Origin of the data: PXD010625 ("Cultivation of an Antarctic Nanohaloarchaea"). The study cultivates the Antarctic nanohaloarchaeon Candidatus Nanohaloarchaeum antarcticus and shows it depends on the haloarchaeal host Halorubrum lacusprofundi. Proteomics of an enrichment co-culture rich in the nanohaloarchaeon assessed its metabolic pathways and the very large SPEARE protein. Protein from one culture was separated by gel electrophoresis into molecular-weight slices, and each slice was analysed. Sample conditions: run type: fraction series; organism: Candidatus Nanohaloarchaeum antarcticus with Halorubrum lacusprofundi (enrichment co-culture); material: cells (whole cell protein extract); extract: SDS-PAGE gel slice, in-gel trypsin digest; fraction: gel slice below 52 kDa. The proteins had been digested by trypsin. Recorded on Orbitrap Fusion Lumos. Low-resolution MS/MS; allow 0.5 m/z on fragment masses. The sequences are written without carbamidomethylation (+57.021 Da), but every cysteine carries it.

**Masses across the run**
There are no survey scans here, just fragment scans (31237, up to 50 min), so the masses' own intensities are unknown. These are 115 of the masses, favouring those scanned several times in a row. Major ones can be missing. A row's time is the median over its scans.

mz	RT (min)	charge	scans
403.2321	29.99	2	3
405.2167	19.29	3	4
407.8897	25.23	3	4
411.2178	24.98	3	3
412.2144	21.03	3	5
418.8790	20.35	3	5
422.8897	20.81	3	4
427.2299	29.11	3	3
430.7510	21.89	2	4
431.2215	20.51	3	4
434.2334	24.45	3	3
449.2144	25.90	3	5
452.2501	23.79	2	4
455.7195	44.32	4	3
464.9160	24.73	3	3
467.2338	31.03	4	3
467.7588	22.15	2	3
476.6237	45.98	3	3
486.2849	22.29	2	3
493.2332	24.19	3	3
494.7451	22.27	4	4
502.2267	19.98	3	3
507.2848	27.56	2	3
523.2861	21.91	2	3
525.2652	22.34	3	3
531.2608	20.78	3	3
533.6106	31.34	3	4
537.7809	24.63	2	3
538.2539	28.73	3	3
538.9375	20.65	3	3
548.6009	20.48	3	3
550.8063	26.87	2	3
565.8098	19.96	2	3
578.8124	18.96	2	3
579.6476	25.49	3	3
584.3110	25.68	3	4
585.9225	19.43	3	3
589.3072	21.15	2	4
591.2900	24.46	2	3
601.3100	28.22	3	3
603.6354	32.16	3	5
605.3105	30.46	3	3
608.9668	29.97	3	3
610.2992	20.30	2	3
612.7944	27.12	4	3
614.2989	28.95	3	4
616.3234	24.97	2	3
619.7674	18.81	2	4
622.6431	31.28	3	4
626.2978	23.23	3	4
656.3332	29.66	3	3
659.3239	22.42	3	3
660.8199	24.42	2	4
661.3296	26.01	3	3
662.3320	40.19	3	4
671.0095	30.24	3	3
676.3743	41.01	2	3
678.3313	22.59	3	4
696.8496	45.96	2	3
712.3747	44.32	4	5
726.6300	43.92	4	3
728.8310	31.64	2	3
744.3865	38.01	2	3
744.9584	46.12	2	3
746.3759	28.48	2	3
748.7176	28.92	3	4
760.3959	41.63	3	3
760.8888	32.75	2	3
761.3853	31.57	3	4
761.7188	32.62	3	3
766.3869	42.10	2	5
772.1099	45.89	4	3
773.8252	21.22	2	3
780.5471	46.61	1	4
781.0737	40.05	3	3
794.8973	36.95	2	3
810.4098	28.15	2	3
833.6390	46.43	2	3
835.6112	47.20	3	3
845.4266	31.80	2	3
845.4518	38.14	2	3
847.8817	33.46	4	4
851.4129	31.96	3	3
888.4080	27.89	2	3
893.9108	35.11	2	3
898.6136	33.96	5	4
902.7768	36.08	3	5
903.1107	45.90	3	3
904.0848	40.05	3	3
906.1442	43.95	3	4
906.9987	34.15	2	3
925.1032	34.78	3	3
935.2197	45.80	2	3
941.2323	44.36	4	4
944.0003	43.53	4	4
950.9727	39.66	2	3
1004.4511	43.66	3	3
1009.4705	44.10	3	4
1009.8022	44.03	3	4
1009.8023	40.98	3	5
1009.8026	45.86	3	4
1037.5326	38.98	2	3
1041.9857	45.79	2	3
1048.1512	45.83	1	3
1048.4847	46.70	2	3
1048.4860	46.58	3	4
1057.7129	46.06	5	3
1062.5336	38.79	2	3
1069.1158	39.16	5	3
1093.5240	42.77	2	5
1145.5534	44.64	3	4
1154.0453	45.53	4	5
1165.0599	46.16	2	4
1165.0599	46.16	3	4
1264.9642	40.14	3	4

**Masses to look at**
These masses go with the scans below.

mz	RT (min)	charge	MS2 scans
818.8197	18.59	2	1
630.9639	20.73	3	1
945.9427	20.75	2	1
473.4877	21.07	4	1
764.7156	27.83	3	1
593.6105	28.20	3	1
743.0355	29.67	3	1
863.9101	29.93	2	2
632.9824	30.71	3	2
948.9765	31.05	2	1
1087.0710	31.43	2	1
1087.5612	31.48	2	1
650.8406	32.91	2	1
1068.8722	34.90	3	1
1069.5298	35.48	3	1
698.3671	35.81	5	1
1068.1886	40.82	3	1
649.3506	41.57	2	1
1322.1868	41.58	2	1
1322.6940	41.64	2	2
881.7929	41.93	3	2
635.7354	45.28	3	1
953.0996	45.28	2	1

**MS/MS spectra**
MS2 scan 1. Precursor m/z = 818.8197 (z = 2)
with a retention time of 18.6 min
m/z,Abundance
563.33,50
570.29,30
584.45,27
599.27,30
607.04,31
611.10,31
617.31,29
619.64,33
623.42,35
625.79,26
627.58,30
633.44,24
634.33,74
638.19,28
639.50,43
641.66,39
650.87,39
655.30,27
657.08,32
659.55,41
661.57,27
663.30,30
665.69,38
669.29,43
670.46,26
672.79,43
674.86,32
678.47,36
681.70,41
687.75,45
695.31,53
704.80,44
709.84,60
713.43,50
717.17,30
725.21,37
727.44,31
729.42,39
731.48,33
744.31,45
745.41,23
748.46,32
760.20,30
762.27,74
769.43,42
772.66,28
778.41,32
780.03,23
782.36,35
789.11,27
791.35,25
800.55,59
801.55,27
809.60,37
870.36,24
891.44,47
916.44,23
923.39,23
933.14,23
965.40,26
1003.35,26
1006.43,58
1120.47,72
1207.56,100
Leading candidate: none found

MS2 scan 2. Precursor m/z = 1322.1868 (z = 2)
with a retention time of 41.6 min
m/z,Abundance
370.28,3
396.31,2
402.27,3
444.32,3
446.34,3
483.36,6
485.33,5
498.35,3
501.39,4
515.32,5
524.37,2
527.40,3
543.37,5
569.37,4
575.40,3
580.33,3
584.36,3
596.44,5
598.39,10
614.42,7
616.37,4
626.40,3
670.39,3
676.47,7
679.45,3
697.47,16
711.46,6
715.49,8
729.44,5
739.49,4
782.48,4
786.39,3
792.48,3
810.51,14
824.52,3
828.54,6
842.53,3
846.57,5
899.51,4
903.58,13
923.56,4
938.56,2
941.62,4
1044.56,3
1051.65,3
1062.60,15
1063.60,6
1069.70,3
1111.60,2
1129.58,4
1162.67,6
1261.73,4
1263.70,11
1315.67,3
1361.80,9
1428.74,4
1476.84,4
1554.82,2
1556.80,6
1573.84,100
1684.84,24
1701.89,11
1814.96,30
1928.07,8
Leading candidate: LVDSGAATILQPDVTVCGGITEWLK, 99%
Assignments:
ion	m/z
y15-H2O	1684.84
b8-H2O	697.47
b9-H2O	810.51
y8	903.58
y11	1263.70
b8	715.49
y5	676.47
b7	614.42
y10	1162.67
y9	1063.60
y14-H2O	1556.80
a6	515.32
y7	846.57
b6	543.37
b7-H2O	596.44
b10-H2O	923.56
y13 2+	739.49
b10	941.62
y3	446.34
a5	444.32
b11	1069.70
b11-H2O	1051.65
y4	575.40

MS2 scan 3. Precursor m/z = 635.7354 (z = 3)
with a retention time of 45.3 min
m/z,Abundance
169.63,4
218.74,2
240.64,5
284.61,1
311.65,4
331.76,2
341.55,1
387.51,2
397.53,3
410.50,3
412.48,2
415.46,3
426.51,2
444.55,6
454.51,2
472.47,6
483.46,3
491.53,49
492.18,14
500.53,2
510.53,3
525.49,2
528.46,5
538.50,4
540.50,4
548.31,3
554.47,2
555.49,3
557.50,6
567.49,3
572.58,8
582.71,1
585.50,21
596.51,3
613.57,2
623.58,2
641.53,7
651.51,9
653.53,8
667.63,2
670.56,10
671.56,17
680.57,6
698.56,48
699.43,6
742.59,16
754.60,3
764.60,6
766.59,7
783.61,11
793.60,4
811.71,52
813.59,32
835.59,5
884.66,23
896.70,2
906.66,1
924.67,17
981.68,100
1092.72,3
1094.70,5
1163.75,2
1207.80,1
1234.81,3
Leading candidate: IGPFGLLIIPAAAVQLLAK, 99%
Assignments:
ion	m/z
y10	981.68
b8	811.71
y10 2+	491.53
b7	698.56
y8	813.59
y9	884.66
b6	585.50
y6	671.56
b9	924.67
y7	742.59
a8	783.61
a7	670.56
y5	572.58
y6-H2O	653.53
a6	557.50
b7-H2O	680.57
y4	444.55
b7 isotope	699.43
b5	472.47
y11	1094.70
b8-H2O	793.60
b4	415.46
b11	1092.72
y5-NH3	555.49
b13	1234.81
b6-H2O	567.49
y18 2+	896.70
b14 2+	667.63
b12	1163.75
y12	1207.80

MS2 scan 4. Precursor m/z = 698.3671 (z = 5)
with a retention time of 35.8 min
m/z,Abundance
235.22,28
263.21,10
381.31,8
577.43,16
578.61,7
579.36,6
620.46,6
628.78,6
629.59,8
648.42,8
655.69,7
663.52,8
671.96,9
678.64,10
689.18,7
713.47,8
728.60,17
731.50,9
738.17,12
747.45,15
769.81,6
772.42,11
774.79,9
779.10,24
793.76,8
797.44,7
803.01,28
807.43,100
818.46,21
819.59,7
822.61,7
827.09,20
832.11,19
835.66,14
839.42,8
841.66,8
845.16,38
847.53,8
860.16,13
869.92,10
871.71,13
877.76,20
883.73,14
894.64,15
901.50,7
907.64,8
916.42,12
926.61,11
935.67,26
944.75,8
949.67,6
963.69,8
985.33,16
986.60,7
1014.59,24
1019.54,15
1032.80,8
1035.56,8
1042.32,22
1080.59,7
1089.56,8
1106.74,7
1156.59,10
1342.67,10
Leading candidate: YVLSQRFDAPVKNVEATILGEHGDAQAPVFSK selected as M+1, 98%
Assignments:
ion	m/z
a2	235.22
y18 2+	935.67
y20 2+	1042.32
y14 2+	728.60
y19 2+	985.33
y5	577.43
b7	894.64
y10	1019.54
b6	747.45
y16 2+	835.66
y18-H2O 2+	926.61
y11	1156.59
y13	1342.67
b2	263.21
y13 2+	671.96
y8	847.53
y6	648.42
y3	381.31
y5 isotope	578.61
b9	1080.59

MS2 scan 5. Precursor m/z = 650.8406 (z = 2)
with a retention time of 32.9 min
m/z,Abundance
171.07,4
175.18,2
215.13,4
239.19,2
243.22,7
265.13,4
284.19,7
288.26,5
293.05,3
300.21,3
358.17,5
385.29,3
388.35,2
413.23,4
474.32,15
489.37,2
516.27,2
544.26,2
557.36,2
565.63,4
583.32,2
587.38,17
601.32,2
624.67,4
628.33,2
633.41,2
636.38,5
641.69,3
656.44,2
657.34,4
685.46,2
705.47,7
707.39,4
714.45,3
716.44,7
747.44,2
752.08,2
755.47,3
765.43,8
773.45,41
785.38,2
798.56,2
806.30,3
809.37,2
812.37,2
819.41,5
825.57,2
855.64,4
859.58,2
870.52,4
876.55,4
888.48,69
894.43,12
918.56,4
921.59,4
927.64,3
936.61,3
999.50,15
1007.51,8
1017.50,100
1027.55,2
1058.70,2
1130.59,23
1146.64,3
Leading candidate: GLIEDGELGEIR, 99%
Assignments:
ion	m/z
y9	1017.50
y8	888.48
y7	773.45
y10	1130.59
y5	587.38
y4	474.32
y9-H2O	999.50
b3	284.19
y6	716.44
y2	288.26
y8-H2O	870.52
b2	171.07
b4	413.23
b7	714.45
y7-H2O	755.47
a4	385.29
y1	175.18
b8-H2O	809.37

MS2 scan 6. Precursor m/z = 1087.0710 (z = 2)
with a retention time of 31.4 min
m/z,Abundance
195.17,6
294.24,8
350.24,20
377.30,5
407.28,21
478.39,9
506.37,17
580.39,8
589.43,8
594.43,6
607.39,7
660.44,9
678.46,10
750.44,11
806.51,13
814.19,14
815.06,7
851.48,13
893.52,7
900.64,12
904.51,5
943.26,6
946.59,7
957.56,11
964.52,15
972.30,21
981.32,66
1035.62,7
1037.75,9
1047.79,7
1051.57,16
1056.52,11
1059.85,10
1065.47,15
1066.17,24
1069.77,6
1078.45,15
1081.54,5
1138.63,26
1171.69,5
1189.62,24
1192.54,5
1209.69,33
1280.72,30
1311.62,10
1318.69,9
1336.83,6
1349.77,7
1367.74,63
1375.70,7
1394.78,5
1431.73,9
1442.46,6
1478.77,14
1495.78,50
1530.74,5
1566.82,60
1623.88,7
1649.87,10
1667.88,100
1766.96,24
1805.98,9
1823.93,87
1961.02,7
Leading candidate: VIHGVTAQSAASSLTGLQNYR, 99%
Assignments:
ion	m/z
y16	1667.88
y18	1823.93
y19 2+	981.32
y13	1367.74
y15	1566.82
y14	1495.78
y11	1209.69
y12	1280.72
y10	1138.63
y17	1766.96
b4	407.28
b3	350.24
b5	506.37
y9	1051.57
y8 or b10	964.52
y14-NH3	1478.77
y7	851.48
b8	806.51
y6	750.44
y16-H2O	1649.87
b7	678.46
y18-H2O	1805.98
y20 2+	1037.75
a5	478.39
b7-H2O	660.44
b6-H2O	589.43
y4	580.39
b11	1035.62
y13-H2O	1349.77
b6	607.39
y19	1961.02
b9	893.52
b2-H2O	195.17

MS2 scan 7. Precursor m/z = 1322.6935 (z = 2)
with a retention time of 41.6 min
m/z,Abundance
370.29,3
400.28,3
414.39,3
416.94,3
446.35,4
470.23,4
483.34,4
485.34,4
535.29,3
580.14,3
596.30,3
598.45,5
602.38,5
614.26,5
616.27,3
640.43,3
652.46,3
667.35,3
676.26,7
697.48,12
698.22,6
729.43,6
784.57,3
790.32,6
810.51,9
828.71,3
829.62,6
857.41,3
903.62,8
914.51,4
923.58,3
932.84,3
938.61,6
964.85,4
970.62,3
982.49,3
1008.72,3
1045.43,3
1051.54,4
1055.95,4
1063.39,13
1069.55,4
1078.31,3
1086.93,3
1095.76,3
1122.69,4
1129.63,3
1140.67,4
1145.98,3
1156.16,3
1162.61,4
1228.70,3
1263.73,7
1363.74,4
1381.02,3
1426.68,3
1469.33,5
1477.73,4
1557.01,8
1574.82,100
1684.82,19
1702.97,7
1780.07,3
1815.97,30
Leading candidate: LVDSGAATILQPDVTVCGGITEWLK selected as M+1, 99%
Assignments:
ion	m/z
y14	1574.82
y16	1815.97
y15-H2O	1684.82
y9	1063.39
b8-H2O	697.48
b9-H2O	810.51
y8	903.62
y5	676.26
y15	1702.97
y7-NH3	829.62
b7	614.26
y3	446.35
b11-H2O	1051.54
b14-NH3	1363.74
b11	1069.55
y13	1477.73
y10	1162.61
b7-H2O	596.30
b10-H2O	923.58
b18-H2O	1780.07

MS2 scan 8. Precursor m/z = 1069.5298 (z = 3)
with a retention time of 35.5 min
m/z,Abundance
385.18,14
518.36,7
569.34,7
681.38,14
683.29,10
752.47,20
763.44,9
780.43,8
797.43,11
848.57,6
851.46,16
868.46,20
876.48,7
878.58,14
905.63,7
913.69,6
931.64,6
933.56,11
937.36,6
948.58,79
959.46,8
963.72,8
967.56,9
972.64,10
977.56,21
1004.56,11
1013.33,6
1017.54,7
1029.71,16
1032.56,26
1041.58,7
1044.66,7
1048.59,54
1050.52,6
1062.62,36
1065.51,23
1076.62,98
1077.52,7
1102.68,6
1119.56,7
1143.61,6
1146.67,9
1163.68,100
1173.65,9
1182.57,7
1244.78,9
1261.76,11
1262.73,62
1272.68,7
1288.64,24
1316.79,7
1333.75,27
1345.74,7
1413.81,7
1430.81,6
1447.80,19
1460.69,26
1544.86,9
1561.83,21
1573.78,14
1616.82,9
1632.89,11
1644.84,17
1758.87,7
Leading candidate: TFDNERITVPN[+0.9840]GDLANNAVTNPVAYETLR selected as M+1, 90%
Assignments:
ion	m/z
y10	1163.68
b9	1076.62
y8	948.58
y11	1262.73
a9	1048.59
y9	1062.62
y12	1333.75
b13	1460.69
b11	1288.64
y20 2+	1065.51
b8	977.56
y14	1561.83
y6	752.47
y13	1447.80
b15	1644.84
y7	851.46
b14	1573.78
y5	681.38
y15	1632.89
b18 2+	972.64
b6	763.44
y10-NH3	1146.67
y11-H2O	1244.78
b10	1173.65
y14-NH3	1544.86
b8-H2O or y18 2+	959.46
b18-H2O 2+	963.72
b12	1345.74
b7	876.48
b9 isotope	1077.52
b16	1758.87
y12-NH3	1316.79
y4	518.36
y9-H2O	1044.66
a7	848.57
y13-NH3	1430.81

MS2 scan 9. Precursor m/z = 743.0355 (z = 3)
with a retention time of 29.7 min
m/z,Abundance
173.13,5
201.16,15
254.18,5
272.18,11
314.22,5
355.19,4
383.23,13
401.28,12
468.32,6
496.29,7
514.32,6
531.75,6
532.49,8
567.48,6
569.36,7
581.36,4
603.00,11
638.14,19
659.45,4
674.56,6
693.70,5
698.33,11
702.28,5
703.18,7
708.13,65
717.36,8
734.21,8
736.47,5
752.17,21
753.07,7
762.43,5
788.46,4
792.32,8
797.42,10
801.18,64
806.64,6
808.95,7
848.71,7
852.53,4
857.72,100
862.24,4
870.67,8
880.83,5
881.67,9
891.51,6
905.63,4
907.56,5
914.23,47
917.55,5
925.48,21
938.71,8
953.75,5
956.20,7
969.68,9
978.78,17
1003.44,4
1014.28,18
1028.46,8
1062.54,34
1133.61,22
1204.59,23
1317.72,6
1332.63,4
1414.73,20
Leading candidate: EAAEILDAPIAAHQVECHPR, 99%
Assignments:
ion	m/z
y15 2+	857.72
y12 2+	708.13
y14 2+	801.18
y16 2+	914.23
y8	1062.54
y10	1204.59
y9	1133.61
y7	925.48
y12	1414.73
y18 2+	1014.28
y17 2+ or b18 2+	978.78
b2	201.16
b4-H2O	383.23
b4	401.28
y10 2+	603.00
y2 or b3	272.18
y5	698.33
y6	797.42
b18-H2O 2+ or y17-H2O 2+	969.68
y4	569.36
y11	1317.72
y8 2+	531.75
b5	514.32
y9 2+	567.48
y7-H2O	907.56
a2	173.13
y11 2+	659.45

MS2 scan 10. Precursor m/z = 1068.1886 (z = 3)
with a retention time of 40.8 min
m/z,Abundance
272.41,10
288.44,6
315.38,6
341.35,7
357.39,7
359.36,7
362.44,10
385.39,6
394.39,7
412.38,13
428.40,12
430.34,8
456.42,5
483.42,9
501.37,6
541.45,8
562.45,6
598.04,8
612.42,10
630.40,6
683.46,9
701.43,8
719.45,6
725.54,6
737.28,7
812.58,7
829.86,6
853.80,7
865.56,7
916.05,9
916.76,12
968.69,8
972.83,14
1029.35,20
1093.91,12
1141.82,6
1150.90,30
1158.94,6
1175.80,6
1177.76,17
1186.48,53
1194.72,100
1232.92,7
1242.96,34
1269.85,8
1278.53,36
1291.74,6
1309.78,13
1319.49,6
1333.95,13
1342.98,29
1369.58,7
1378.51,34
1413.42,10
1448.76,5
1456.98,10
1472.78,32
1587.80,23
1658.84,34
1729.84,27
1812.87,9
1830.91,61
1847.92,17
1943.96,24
Leading candidate: STTSAAEALANELITAADYDPERSYSISQK, 99%
Assignments:
ion	m/z
y10	1194.72
y16	1830.91
y21 2+	1186.48
y23 2+	1278.53
y25 2+	1378.51
y14	1658.84
y22 2+	1242.96
y12	1472.78
y20 2+	1150.90
y24 2+	1342.98
y15	1729.84
y17	1943.96
y13	1587.80
y18 2+	1029.35
y17 2+	972.83
y24-H2O 2+	1333.95
y11	1309.78
y19 2+	1093.91
y3	362.44
y16-H2O	1812.87
y16 2+	916.05
b5-H2O	430.34
y10 2+	598.04
y8	968.69
b8-H2O	701.43
y15 2+	865.56
b4-H2O	359.36
y7	812.58
y6	725.54
y20-H2O 2+	1141.82
y11-H2O	1291.74
b6-H2O	501.37
y5	562.45
b8	719.45
y14 2+	829.86

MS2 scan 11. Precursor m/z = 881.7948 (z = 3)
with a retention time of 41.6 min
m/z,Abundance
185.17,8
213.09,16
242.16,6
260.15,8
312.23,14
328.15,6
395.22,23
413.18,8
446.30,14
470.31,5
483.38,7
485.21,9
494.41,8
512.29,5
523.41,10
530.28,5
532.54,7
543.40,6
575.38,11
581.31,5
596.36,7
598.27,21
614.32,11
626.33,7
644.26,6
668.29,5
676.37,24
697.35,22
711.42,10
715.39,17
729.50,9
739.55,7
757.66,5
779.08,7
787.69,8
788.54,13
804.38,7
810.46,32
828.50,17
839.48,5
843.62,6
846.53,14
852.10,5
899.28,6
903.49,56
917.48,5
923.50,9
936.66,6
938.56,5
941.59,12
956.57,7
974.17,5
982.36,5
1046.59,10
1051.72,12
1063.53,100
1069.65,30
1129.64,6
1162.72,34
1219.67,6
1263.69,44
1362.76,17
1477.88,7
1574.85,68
Same neutral mass as scan 2, at another charge and at about the same time. Shared peaks include scan 2's y4, y5, y7, y8, y9, y10, y11 and y13 2+.
Leading candidate: LVDSGAATILQPDVTVCGGITEWLK, 99%
Assignments:
ion	m/z
y9	1063.53
y14	1574.85
y8	903.49
y11	1263.69
y10	1162.72
b9-H2O	810.46
b11	1069.65
y5	676.37
y6 2+	395.22
b8-H2O	697.35
y12	1362.76
b9	828.50
b8	715.39
b2	213.09
y3	446.30
y7	846.53
b10	941.59
b7	614.32
y4	575.38
y9-NH3	1046.59
b10-H2O	923.50
a2	185.17
y2	260.15
y13	1477.88
b7-H2O	596.36
y14-H2O 2+	779.08
y9 2+	532.54
y13 2+	739.55
b6	543.40
b3	328.15
y2-H2O	242.16
y15 2+	852.10

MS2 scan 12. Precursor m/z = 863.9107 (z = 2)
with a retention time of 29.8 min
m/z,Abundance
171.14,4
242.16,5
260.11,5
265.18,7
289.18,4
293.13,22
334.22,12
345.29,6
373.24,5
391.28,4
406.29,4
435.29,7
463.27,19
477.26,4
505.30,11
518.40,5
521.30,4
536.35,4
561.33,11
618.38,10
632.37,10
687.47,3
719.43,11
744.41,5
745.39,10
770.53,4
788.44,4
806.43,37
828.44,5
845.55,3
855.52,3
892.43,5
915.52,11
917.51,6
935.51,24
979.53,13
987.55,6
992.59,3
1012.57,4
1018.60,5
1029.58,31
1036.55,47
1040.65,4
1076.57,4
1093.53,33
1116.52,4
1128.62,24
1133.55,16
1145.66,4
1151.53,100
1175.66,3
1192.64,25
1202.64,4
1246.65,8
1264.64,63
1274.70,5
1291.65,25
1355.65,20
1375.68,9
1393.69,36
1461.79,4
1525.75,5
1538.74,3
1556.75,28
Leading candidate: AVYEIDTESTLNRDT, 99%
Assignments:
ion	m/z
y10	1151.53
y11	1264.64
y9	1036.55
y7	806.43
y12	1393.69
y13	1556.75
y8	935.51
b4	463.27
y10-H2O	1133.55
b3	334.22
y4	505.30
y6	719.43
y5	618.38
y12-H2O	1375.68
y11-H2O	1246.65
a4	435.29
y8-H2O	917.51
y3-H2O	373.24
y9-H2O	1018.60
y14 2+	828.44
b2	171.14
y3	391.28
y7-H2O	788.44
y13-H2O	1538.74

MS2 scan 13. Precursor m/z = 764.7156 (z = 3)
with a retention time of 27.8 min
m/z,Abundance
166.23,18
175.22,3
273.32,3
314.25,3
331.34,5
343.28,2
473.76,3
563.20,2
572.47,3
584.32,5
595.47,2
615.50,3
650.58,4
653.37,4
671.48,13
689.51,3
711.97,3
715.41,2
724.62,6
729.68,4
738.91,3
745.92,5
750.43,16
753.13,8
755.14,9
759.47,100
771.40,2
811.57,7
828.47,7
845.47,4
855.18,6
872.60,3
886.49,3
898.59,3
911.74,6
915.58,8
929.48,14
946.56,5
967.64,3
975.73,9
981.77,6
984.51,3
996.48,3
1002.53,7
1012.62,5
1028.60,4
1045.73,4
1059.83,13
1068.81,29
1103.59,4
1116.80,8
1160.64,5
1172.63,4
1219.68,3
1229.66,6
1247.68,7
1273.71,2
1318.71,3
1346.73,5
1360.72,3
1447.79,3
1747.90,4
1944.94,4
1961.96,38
Leading candidate: RGEQLSPFSTGSVTGNEVDRR, 99%
Assignments:
ion	m/z
b19	1961.96
y20 2+	1068.81
y2 2+	166.23
b7-H2O	750.43
y8-NH3	929.48
b20 2+ or y20-H2O 2+	1059.83
b6	671.48
y18 2+	975.73
b8	915.58
b15 2+	753.13
b12	1247.68
b9	1002.53
y7-NH3	828.47
y15 2+	811.57
b12-H2O	1229.66
y16 2+	855.18
y17 2+	911.74
b19 2+	981.77
b14 2+	724.62
y2	331.34
b13	1346.73
y8	946.56
b11	1160.64
b5	584.32
b10	1103.59
y11-NH3	1172.63
y9	1045.73
b17	1747.90
y7	845.47
y9-NH3	1028.60
b6-H2O	653.37
b19-NH3	1944.94
y4 2+	273.32
y8 2+	473.76
b8-NH3	898.59
b12-H2O 2+	615.50
y13 2+	689.51
y13-NH3	1360.72
b9-H2O	984.51
y2-NH3	314.25
b14	1447.79
y1	175.22
y12-NH3	1273.71
b3	343.28
y11 2+	595.47
y6-NH3	771.40
b14-H2O 2+	715.41

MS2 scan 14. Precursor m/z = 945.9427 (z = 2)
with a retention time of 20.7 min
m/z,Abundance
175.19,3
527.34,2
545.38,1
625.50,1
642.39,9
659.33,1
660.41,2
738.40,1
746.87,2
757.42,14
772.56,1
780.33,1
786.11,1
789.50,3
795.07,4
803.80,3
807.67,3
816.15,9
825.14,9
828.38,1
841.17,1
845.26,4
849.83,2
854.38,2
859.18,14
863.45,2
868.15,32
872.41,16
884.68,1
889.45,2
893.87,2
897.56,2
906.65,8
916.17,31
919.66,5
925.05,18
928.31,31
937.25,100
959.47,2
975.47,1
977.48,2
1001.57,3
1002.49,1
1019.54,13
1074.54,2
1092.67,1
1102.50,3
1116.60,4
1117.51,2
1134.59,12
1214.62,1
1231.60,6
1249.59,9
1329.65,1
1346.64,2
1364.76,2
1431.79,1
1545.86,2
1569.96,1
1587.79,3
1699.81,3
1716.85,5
Leading candidate: LEQRDDDTEETVRER, 99%
Assignments:
ion	m/z
p-H2O 2+	937.25
b7	872.41
b14 2+	859.18
b6	757.42
y8	1019.54
y9	1134.59
y13-H2O 2+	816.15
y10	1249.59
y13 2+	825.14
b5	642.39
b14	1716.85
y9-H2O	1116.60
y8-H2O	1001.57
y6	789.50
b9	1102.50
y1	175.19
b13	1587.79
b14-NH3	1699.81
y11-H2O	1346.64
y5	660.41
b7-H2O	854.38
b4	527.34

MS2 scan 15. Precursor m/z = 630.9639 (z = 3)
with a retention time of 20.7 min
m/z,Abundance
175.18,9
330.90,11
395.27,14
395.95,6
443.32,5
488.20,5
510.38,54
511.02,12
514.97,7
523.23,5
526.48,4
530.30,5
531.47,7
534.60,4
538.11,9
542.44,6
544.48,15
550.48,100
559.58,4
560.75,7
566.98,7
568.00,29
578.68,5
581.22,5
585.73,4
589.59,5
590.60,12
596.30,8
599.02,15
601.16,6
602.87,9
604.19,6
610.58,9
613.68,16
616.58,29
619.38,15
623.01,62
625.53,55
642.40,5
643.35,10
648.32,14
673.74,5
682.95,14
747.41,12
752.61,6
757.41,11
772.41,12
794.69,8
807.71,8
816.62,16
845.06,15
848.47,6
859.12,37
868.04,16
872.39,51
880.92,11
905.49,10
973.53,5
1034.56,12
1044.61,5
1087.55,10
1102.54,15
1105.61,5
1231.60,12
The same neutral mass as scan 14, in a different charge state and at about the same time. The peaks in common include scan 14's b6, b7, b9, b14 2+ and y1.
Leading candidate: LEQRDDDTEETVRER, 99%
Assignments:
ion	m/z
y13 3+	550.48
y10 2+	625.53
y8 2+	510.38
b7	872.39
b14 2+	859.12
b10 2+ or y10-H2O 2+	616.58
y9 2+	568.00
b9	1102.54
y11 2+	682.95
y6 2+	395.27
b10	1231.60
y6-NH3	772.41
y5 2+	330.90
b6	757.41
y5-NH3	643.35
y1	175.18
b13 2+	794.69
y4-NH3	542.44
b8	973.53
y3-NH3	443.32

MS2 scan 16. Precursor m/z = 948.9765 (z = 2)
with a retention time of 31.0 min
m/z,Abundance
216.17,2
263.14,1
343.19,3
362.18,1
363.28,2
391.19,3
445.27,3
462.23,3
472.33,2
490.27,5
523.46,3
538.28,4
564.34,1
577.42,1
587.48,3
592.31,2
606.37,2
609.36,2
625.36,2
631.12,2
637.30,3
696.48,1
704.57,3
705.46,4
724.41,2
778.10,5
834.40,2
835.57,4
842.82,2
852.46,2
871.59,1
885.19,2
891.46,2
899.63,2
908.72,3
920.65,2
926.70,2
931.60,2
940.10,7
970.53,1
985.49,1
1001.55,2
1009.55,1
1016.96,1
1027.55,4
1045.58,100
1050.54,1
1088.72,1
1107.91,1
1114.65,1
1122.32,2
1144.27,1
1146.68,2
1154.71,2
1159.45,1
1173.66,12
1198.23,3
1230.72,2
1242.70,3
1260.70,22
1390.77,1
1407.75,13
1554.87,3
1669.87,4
Leading candidate: GAVDFFSKPGGEVSTGVSR, 99%
Assignments:
ion	m/z
y11	1045.58
y13	1260.70
y14	1407.75
y12	1173.66
p-H2O 2+	940.10
y15 2+	778.10
b5	490.27
y11-H2O	1027.55
y7	705.46
y16	1669.87
b4	343.19
y13-H2O	1242.70
y15	1554.87
y12 2+	587.48
b6	637.30
a5	462.23
y14 2+	704.57
b7	724.41
y6	606.37
y9	891.46
a6	609.36
y17 2+	885.19

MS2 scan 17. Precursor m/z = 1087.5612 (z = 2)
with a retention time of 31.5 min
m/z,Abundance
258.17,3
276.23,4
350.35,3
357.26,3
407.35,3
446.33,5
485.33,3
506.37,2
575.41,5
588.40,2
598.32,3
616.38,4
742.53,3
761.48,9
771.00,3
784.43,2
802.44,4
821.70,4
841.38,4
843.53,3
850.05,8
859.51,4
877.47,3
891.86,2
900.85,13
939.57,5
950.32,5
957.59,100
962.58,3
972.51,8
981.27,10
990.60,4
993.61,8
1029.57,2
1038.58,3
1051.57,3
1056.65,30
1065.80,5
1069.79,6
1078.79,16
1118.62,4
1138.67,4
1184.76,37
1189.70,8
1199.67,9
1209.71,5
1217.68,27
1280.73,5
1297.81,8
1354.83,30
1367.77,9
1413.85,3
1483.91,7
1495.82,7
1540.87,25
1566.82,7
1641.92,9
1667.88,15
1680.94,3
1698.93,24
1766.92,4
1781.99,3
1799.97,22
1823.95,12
Leading candidate: VIHGVTAQSAASSLTGLQNYR selected as M+1, 90%
Assignments:
ion	m/z
y16	1667.88
y18	1823.95
y19 2+	981.27
y13	1367.77
y14	1495.82
y15	1566.82
y12	1280.73
y10	1138.67
y17	1766.92
y9	1051.57
b3	350.35
b4	407.35
b5	506.37

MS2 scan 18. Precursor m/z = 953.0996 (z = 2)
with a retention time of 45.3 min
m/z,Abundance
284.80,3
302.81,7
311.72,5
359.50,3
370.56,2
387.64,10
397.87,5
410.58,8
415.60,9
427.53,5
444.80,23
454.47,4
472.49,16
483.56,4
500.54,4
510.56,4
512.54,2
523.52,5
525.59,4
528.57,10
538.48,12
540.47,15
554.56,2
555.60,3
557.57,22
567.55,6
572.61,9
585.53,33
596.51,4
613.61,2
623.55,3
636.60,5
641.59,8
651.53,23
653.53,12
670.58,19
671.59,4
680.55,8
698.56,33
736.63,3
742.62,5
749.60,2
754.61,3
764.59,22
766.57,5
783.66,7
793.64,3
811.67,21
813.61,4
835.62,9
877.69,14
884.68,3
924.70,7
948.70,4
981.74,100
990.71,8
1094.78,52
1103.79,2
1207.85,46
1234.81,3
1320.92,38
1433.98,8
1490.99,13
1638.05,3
Same neutral mass as scan 3, at another charge and at about the same time. Recurring here: that scan's b13, y5, y7, y8, y9, y10, y11 and y12.
Leading candidate: IGPFGLLIIPAAAVQLLAK, 99%
Assignments:
ion	m/z
y10	981.74
y11	1094.78
y12	1207.85
y13	1320.92
b6	585.53
b7	698.56
a6	557.57
b8	811.67
a7	670.58
b5	472.49
y15	1490.99
y6-H2O	653.53
b4	415.60
y5	572.61
y14	1433.98
b7-H2O	680.55
a8	783.66
b9	924.70
b6-H2O	567.55
y7	742.62
y4-NH3	427.53
b5-H2O	454.47
y8	813.61
b13	1234.81
y5-NH3	555.60
b8-H2O	793.64
y16	1638.05
y9	884.68
y5-H2O	554.56

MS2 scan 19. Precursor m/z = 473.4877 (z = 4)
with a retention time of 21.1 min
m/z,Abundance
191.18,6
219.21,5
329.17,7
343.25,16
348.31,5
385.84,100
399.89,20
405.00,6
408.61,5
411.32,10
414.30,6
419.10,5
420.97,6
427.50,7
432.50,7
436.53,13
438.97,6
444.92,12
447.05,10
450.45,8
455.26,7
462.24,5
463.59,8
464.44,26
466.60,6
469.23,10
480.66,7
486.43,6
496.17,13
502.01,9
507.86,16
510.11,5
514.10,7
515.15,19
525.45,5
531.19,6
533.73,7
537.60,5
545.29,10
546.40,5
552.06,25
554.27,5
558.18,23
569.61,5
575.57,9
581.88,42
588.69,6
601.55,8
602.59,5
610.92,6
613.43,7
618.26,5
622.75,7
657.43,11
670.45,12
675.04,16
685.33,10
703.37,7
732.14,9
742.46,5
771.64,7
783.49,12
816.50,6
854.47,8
Leading candidate: FAEGHKNDHAIEIHGSK selected as M+1, 90%
Assignments:
ion	m/z
y16 3+	581.88
y15 3+	558.18
y14 3+	515.15
y12 2+	675.04
y13 3+ or y9 2+	496.17
y6 or b6	670.45
y7	783.49
y4-NH3	411.32
b13 2+	732.14
y8	854.47
a2	191.18
b3	348.31
b2	219.21

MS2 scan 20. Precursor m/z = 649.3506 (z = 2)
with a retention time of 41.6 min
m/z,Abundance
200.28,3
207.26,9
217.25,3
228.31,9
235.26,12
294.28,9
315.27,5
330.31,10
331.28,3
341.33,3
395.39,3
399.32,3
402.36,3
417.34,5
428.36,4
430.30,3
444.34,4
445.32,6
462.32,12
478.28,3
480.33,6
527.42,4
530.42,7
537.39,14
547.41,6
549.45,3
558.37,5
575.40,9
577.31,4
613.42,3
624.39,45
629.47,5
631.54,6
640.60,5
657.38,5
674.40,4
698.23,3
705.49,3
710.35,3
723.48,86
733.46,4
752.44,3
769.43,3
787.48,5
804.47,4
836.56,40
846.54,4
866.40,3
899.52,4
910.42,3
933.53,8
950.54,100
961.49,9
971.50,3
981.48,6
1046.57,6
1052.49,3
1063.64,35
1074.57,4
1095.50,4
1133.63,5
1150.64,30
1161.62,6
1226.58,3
Leading candidate: FSINIVSGWFK, 99%
Assignments:
ion	m/z
y8	950.54
y6	723.48
y5	624.39
y7	836.56
y9	1063.64
y10	1150.64
y4	537.39
b4	462.32
b2	235.26
b3-H2O	330.31
y2	294.28
a2	207.26
b5	575.40
y8-NH3	933.53
a5	547.41
b4-NH3	445.32
y3	480.33
y9-NH3	1046.57
b5-NH3	558.37
b6-NH3	657.38
b4-H2O	444.34
b6	674.40
a7	733.46
b2-H2O	217.25
y6-H2O	705.49

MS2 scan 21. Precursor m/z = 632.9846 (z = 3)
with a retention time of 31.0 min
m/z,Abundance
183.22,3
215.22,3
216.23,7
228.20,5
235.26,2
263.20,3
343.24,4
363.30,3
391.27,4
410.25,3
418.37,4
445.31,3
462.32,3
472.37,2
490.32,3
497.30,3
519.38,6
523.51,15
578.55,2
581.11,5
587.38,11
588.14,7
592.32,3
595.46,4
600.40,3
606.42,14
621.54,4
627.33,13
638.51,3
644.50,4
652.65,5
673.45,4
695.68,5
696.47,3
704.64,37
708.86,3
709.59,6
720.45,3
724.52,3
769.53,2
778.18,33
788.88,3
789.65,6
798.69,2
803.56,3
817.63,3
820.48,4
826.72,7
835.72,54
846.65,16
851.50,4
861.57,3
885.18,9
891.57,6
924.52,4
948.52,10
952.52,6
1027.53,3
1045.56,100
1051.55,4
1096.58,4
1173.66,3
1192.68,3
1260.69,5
The same neutral mass as scan 16, at another charge and at about the same time. Recurring here: scan 16's y9, y11, y12, y12 2+, y13, y14 2+, y15 2+ and y17 2+.
Leading candidate: GAVDFFSKPGGEVSTGVSR, 99%
Assignments:
ion	m/z
y11	1045.56
y16 2+	835.72
y14 2+	704.64
y15 2+	778.18
y11 2+ or b11-H2O 2+	523.51
y6	606.42
p-H2O 3+	627.33
y12 2+	587.38
y10	948.52
y17 2+	885.18
y9	891.57
y5	519.38
b3	228.20
y13	1260.69
y4	418.37
y12	1173.66
y11-H2O	1027.53
b5	490.32
a5	462.32
b12	1192.68
b7	724.52
b5-H2O	472.37

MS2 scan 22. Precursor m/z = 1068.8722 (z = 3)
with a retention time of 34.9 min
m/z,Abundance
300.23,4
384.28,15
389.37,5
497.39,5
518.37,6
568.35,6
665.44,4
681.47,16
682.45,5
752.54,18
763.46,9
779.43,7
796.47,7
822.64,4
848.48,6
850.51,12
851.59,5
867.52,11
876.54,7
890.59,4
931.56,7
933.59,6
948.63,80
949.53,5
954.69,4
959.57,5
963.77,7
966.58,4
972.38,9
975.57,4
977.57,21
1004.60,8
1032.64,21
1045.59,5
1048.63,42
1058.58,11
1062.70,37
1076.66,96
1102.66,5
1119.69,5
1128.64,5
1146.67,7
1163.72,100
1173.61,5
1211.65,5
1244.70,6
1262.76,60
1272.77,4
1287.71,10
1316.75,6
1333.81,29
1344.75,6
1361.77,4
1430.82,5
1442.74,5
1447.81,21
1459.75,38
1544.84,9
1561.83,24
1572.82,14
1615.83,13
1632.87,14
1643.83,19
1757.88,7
Leading candidate: TFDNERITVPNGDLANNAVTNPVAYETLR, 99%
Assignments:
ion	m/z
y10	1163.72
b9	1076.66
y8	948.63
y11	1262.76
a9	1048.63
b13	1459.75
y9	1062.70
y12	1333.81
y14	1561.83
y13	1447.81
b8	977.57
b15	1643.83
y6	752.54
y5	681.47
y15	1632.87
b14	1572.82
y15-NH3 or a15	1615.83
b9-H2O	1058.58
b11	1287.71
y14-NH3 or a14	1544.84
b6	763.46
b18 2+	972.38
b16	1757.88
y10-NH3	1146.67
b7	876.54
y4	518.37
a7	848.48
b12	1344.75
y11-H2O	1244.70
y5 isotope	682.45
y9-NH3	1045.59
b13-NH3	1442.74
y3	389.37
y13-NH3	1430.82
b10	1173.61
b15 2+	822.64

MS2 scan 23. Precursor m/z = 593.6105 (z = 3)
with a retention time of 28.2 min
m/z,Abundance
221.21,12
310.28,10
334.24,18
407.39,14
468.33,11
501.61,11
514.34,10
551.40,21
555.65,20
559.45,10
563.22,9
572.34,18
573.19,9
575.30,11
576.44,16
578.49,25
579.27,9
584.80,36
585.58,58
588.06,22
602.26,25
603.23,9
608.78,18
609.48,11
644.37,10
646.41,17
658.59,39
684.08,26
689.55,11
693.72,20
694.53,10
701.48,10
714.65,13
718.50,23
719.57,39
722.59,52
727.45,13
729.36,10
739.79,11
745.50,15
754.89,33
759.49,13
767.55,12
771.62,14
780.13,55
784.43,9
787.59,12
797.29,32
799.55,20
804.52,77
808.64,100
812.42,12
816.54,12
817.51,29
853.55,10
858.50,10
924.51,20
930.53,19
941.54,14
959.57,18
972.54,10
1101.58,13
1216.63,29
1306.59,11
Leading candidate: YGDGAVDCHPIGNLYK, 99%
Assignments:
ion	m/z
y15 2+	808.64
y7	804.52
y14 2+	780.13
y13 2+	722.59
y11 2+	658.59
y10	1216.63
y9 2+	551.40
y12 2+	693.72
y10 2+	608.78
y8	941.54
y9	1101.58
b2	221.21
y2	310.28
b6	563.22

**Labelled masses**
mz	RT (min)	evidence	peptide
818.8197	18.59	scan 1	unknown
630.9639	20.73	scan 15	LEQRDDDTEETVRER
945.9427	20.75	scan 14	LEQRDDDTEETVRER
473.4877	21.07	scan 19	FAEGHKNDHAIEIHGSK selected as M+1
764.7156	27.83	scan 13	RGEQLSPFSTGSVTGNEVDRR
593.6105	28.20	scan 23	YGDGAVDCHPIGNLYK
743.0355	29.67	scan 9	EAAEILDAPIAAHQVECHPR
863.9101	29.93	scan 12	AVYEIDTESTLNRDT
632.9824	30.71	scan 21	GAVDFFSKPGGEVSTGVSR
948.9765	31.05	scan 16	GAVDFFSKPGGEVSTGVSR
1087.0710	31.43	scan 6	VIHGVTAQSAASSLTGLQNYR
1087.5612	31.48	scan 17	VIHGVTAQSAASSLTGLQNYR selected as M+1
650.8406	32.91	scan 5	GLIEDGELGEIR
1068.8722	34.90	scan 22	TFDNERITVPNGDLANNAVTNPVAYETLR
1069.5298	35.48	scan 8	TFDNERITVPN[+0.9840]GDLANNAVTNPVAYETLR selected as M+1
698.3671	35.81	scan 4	YVLSQRFDAPVKNVEATILGEHGDAQAPVFSK selected as M+1
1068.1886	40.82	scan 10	STTSAAEALANELITAADYDPERSYSISQK
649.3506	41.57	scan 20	FSINIVSGWFK
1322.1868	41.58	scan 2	LVDSGAATILQPDVTVCGGITEWLK
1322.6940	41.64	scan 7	LVDSGAATILQPDVTVCGGITEWLK selected as M+1
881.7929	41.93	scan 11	LVDSGAATILQPDVTVCGGITEWLK
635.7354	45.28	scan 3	IGPFGLLIIPAAAVQLLAK
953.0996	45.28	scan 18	IGPFGLLIIPAAAVQLLAK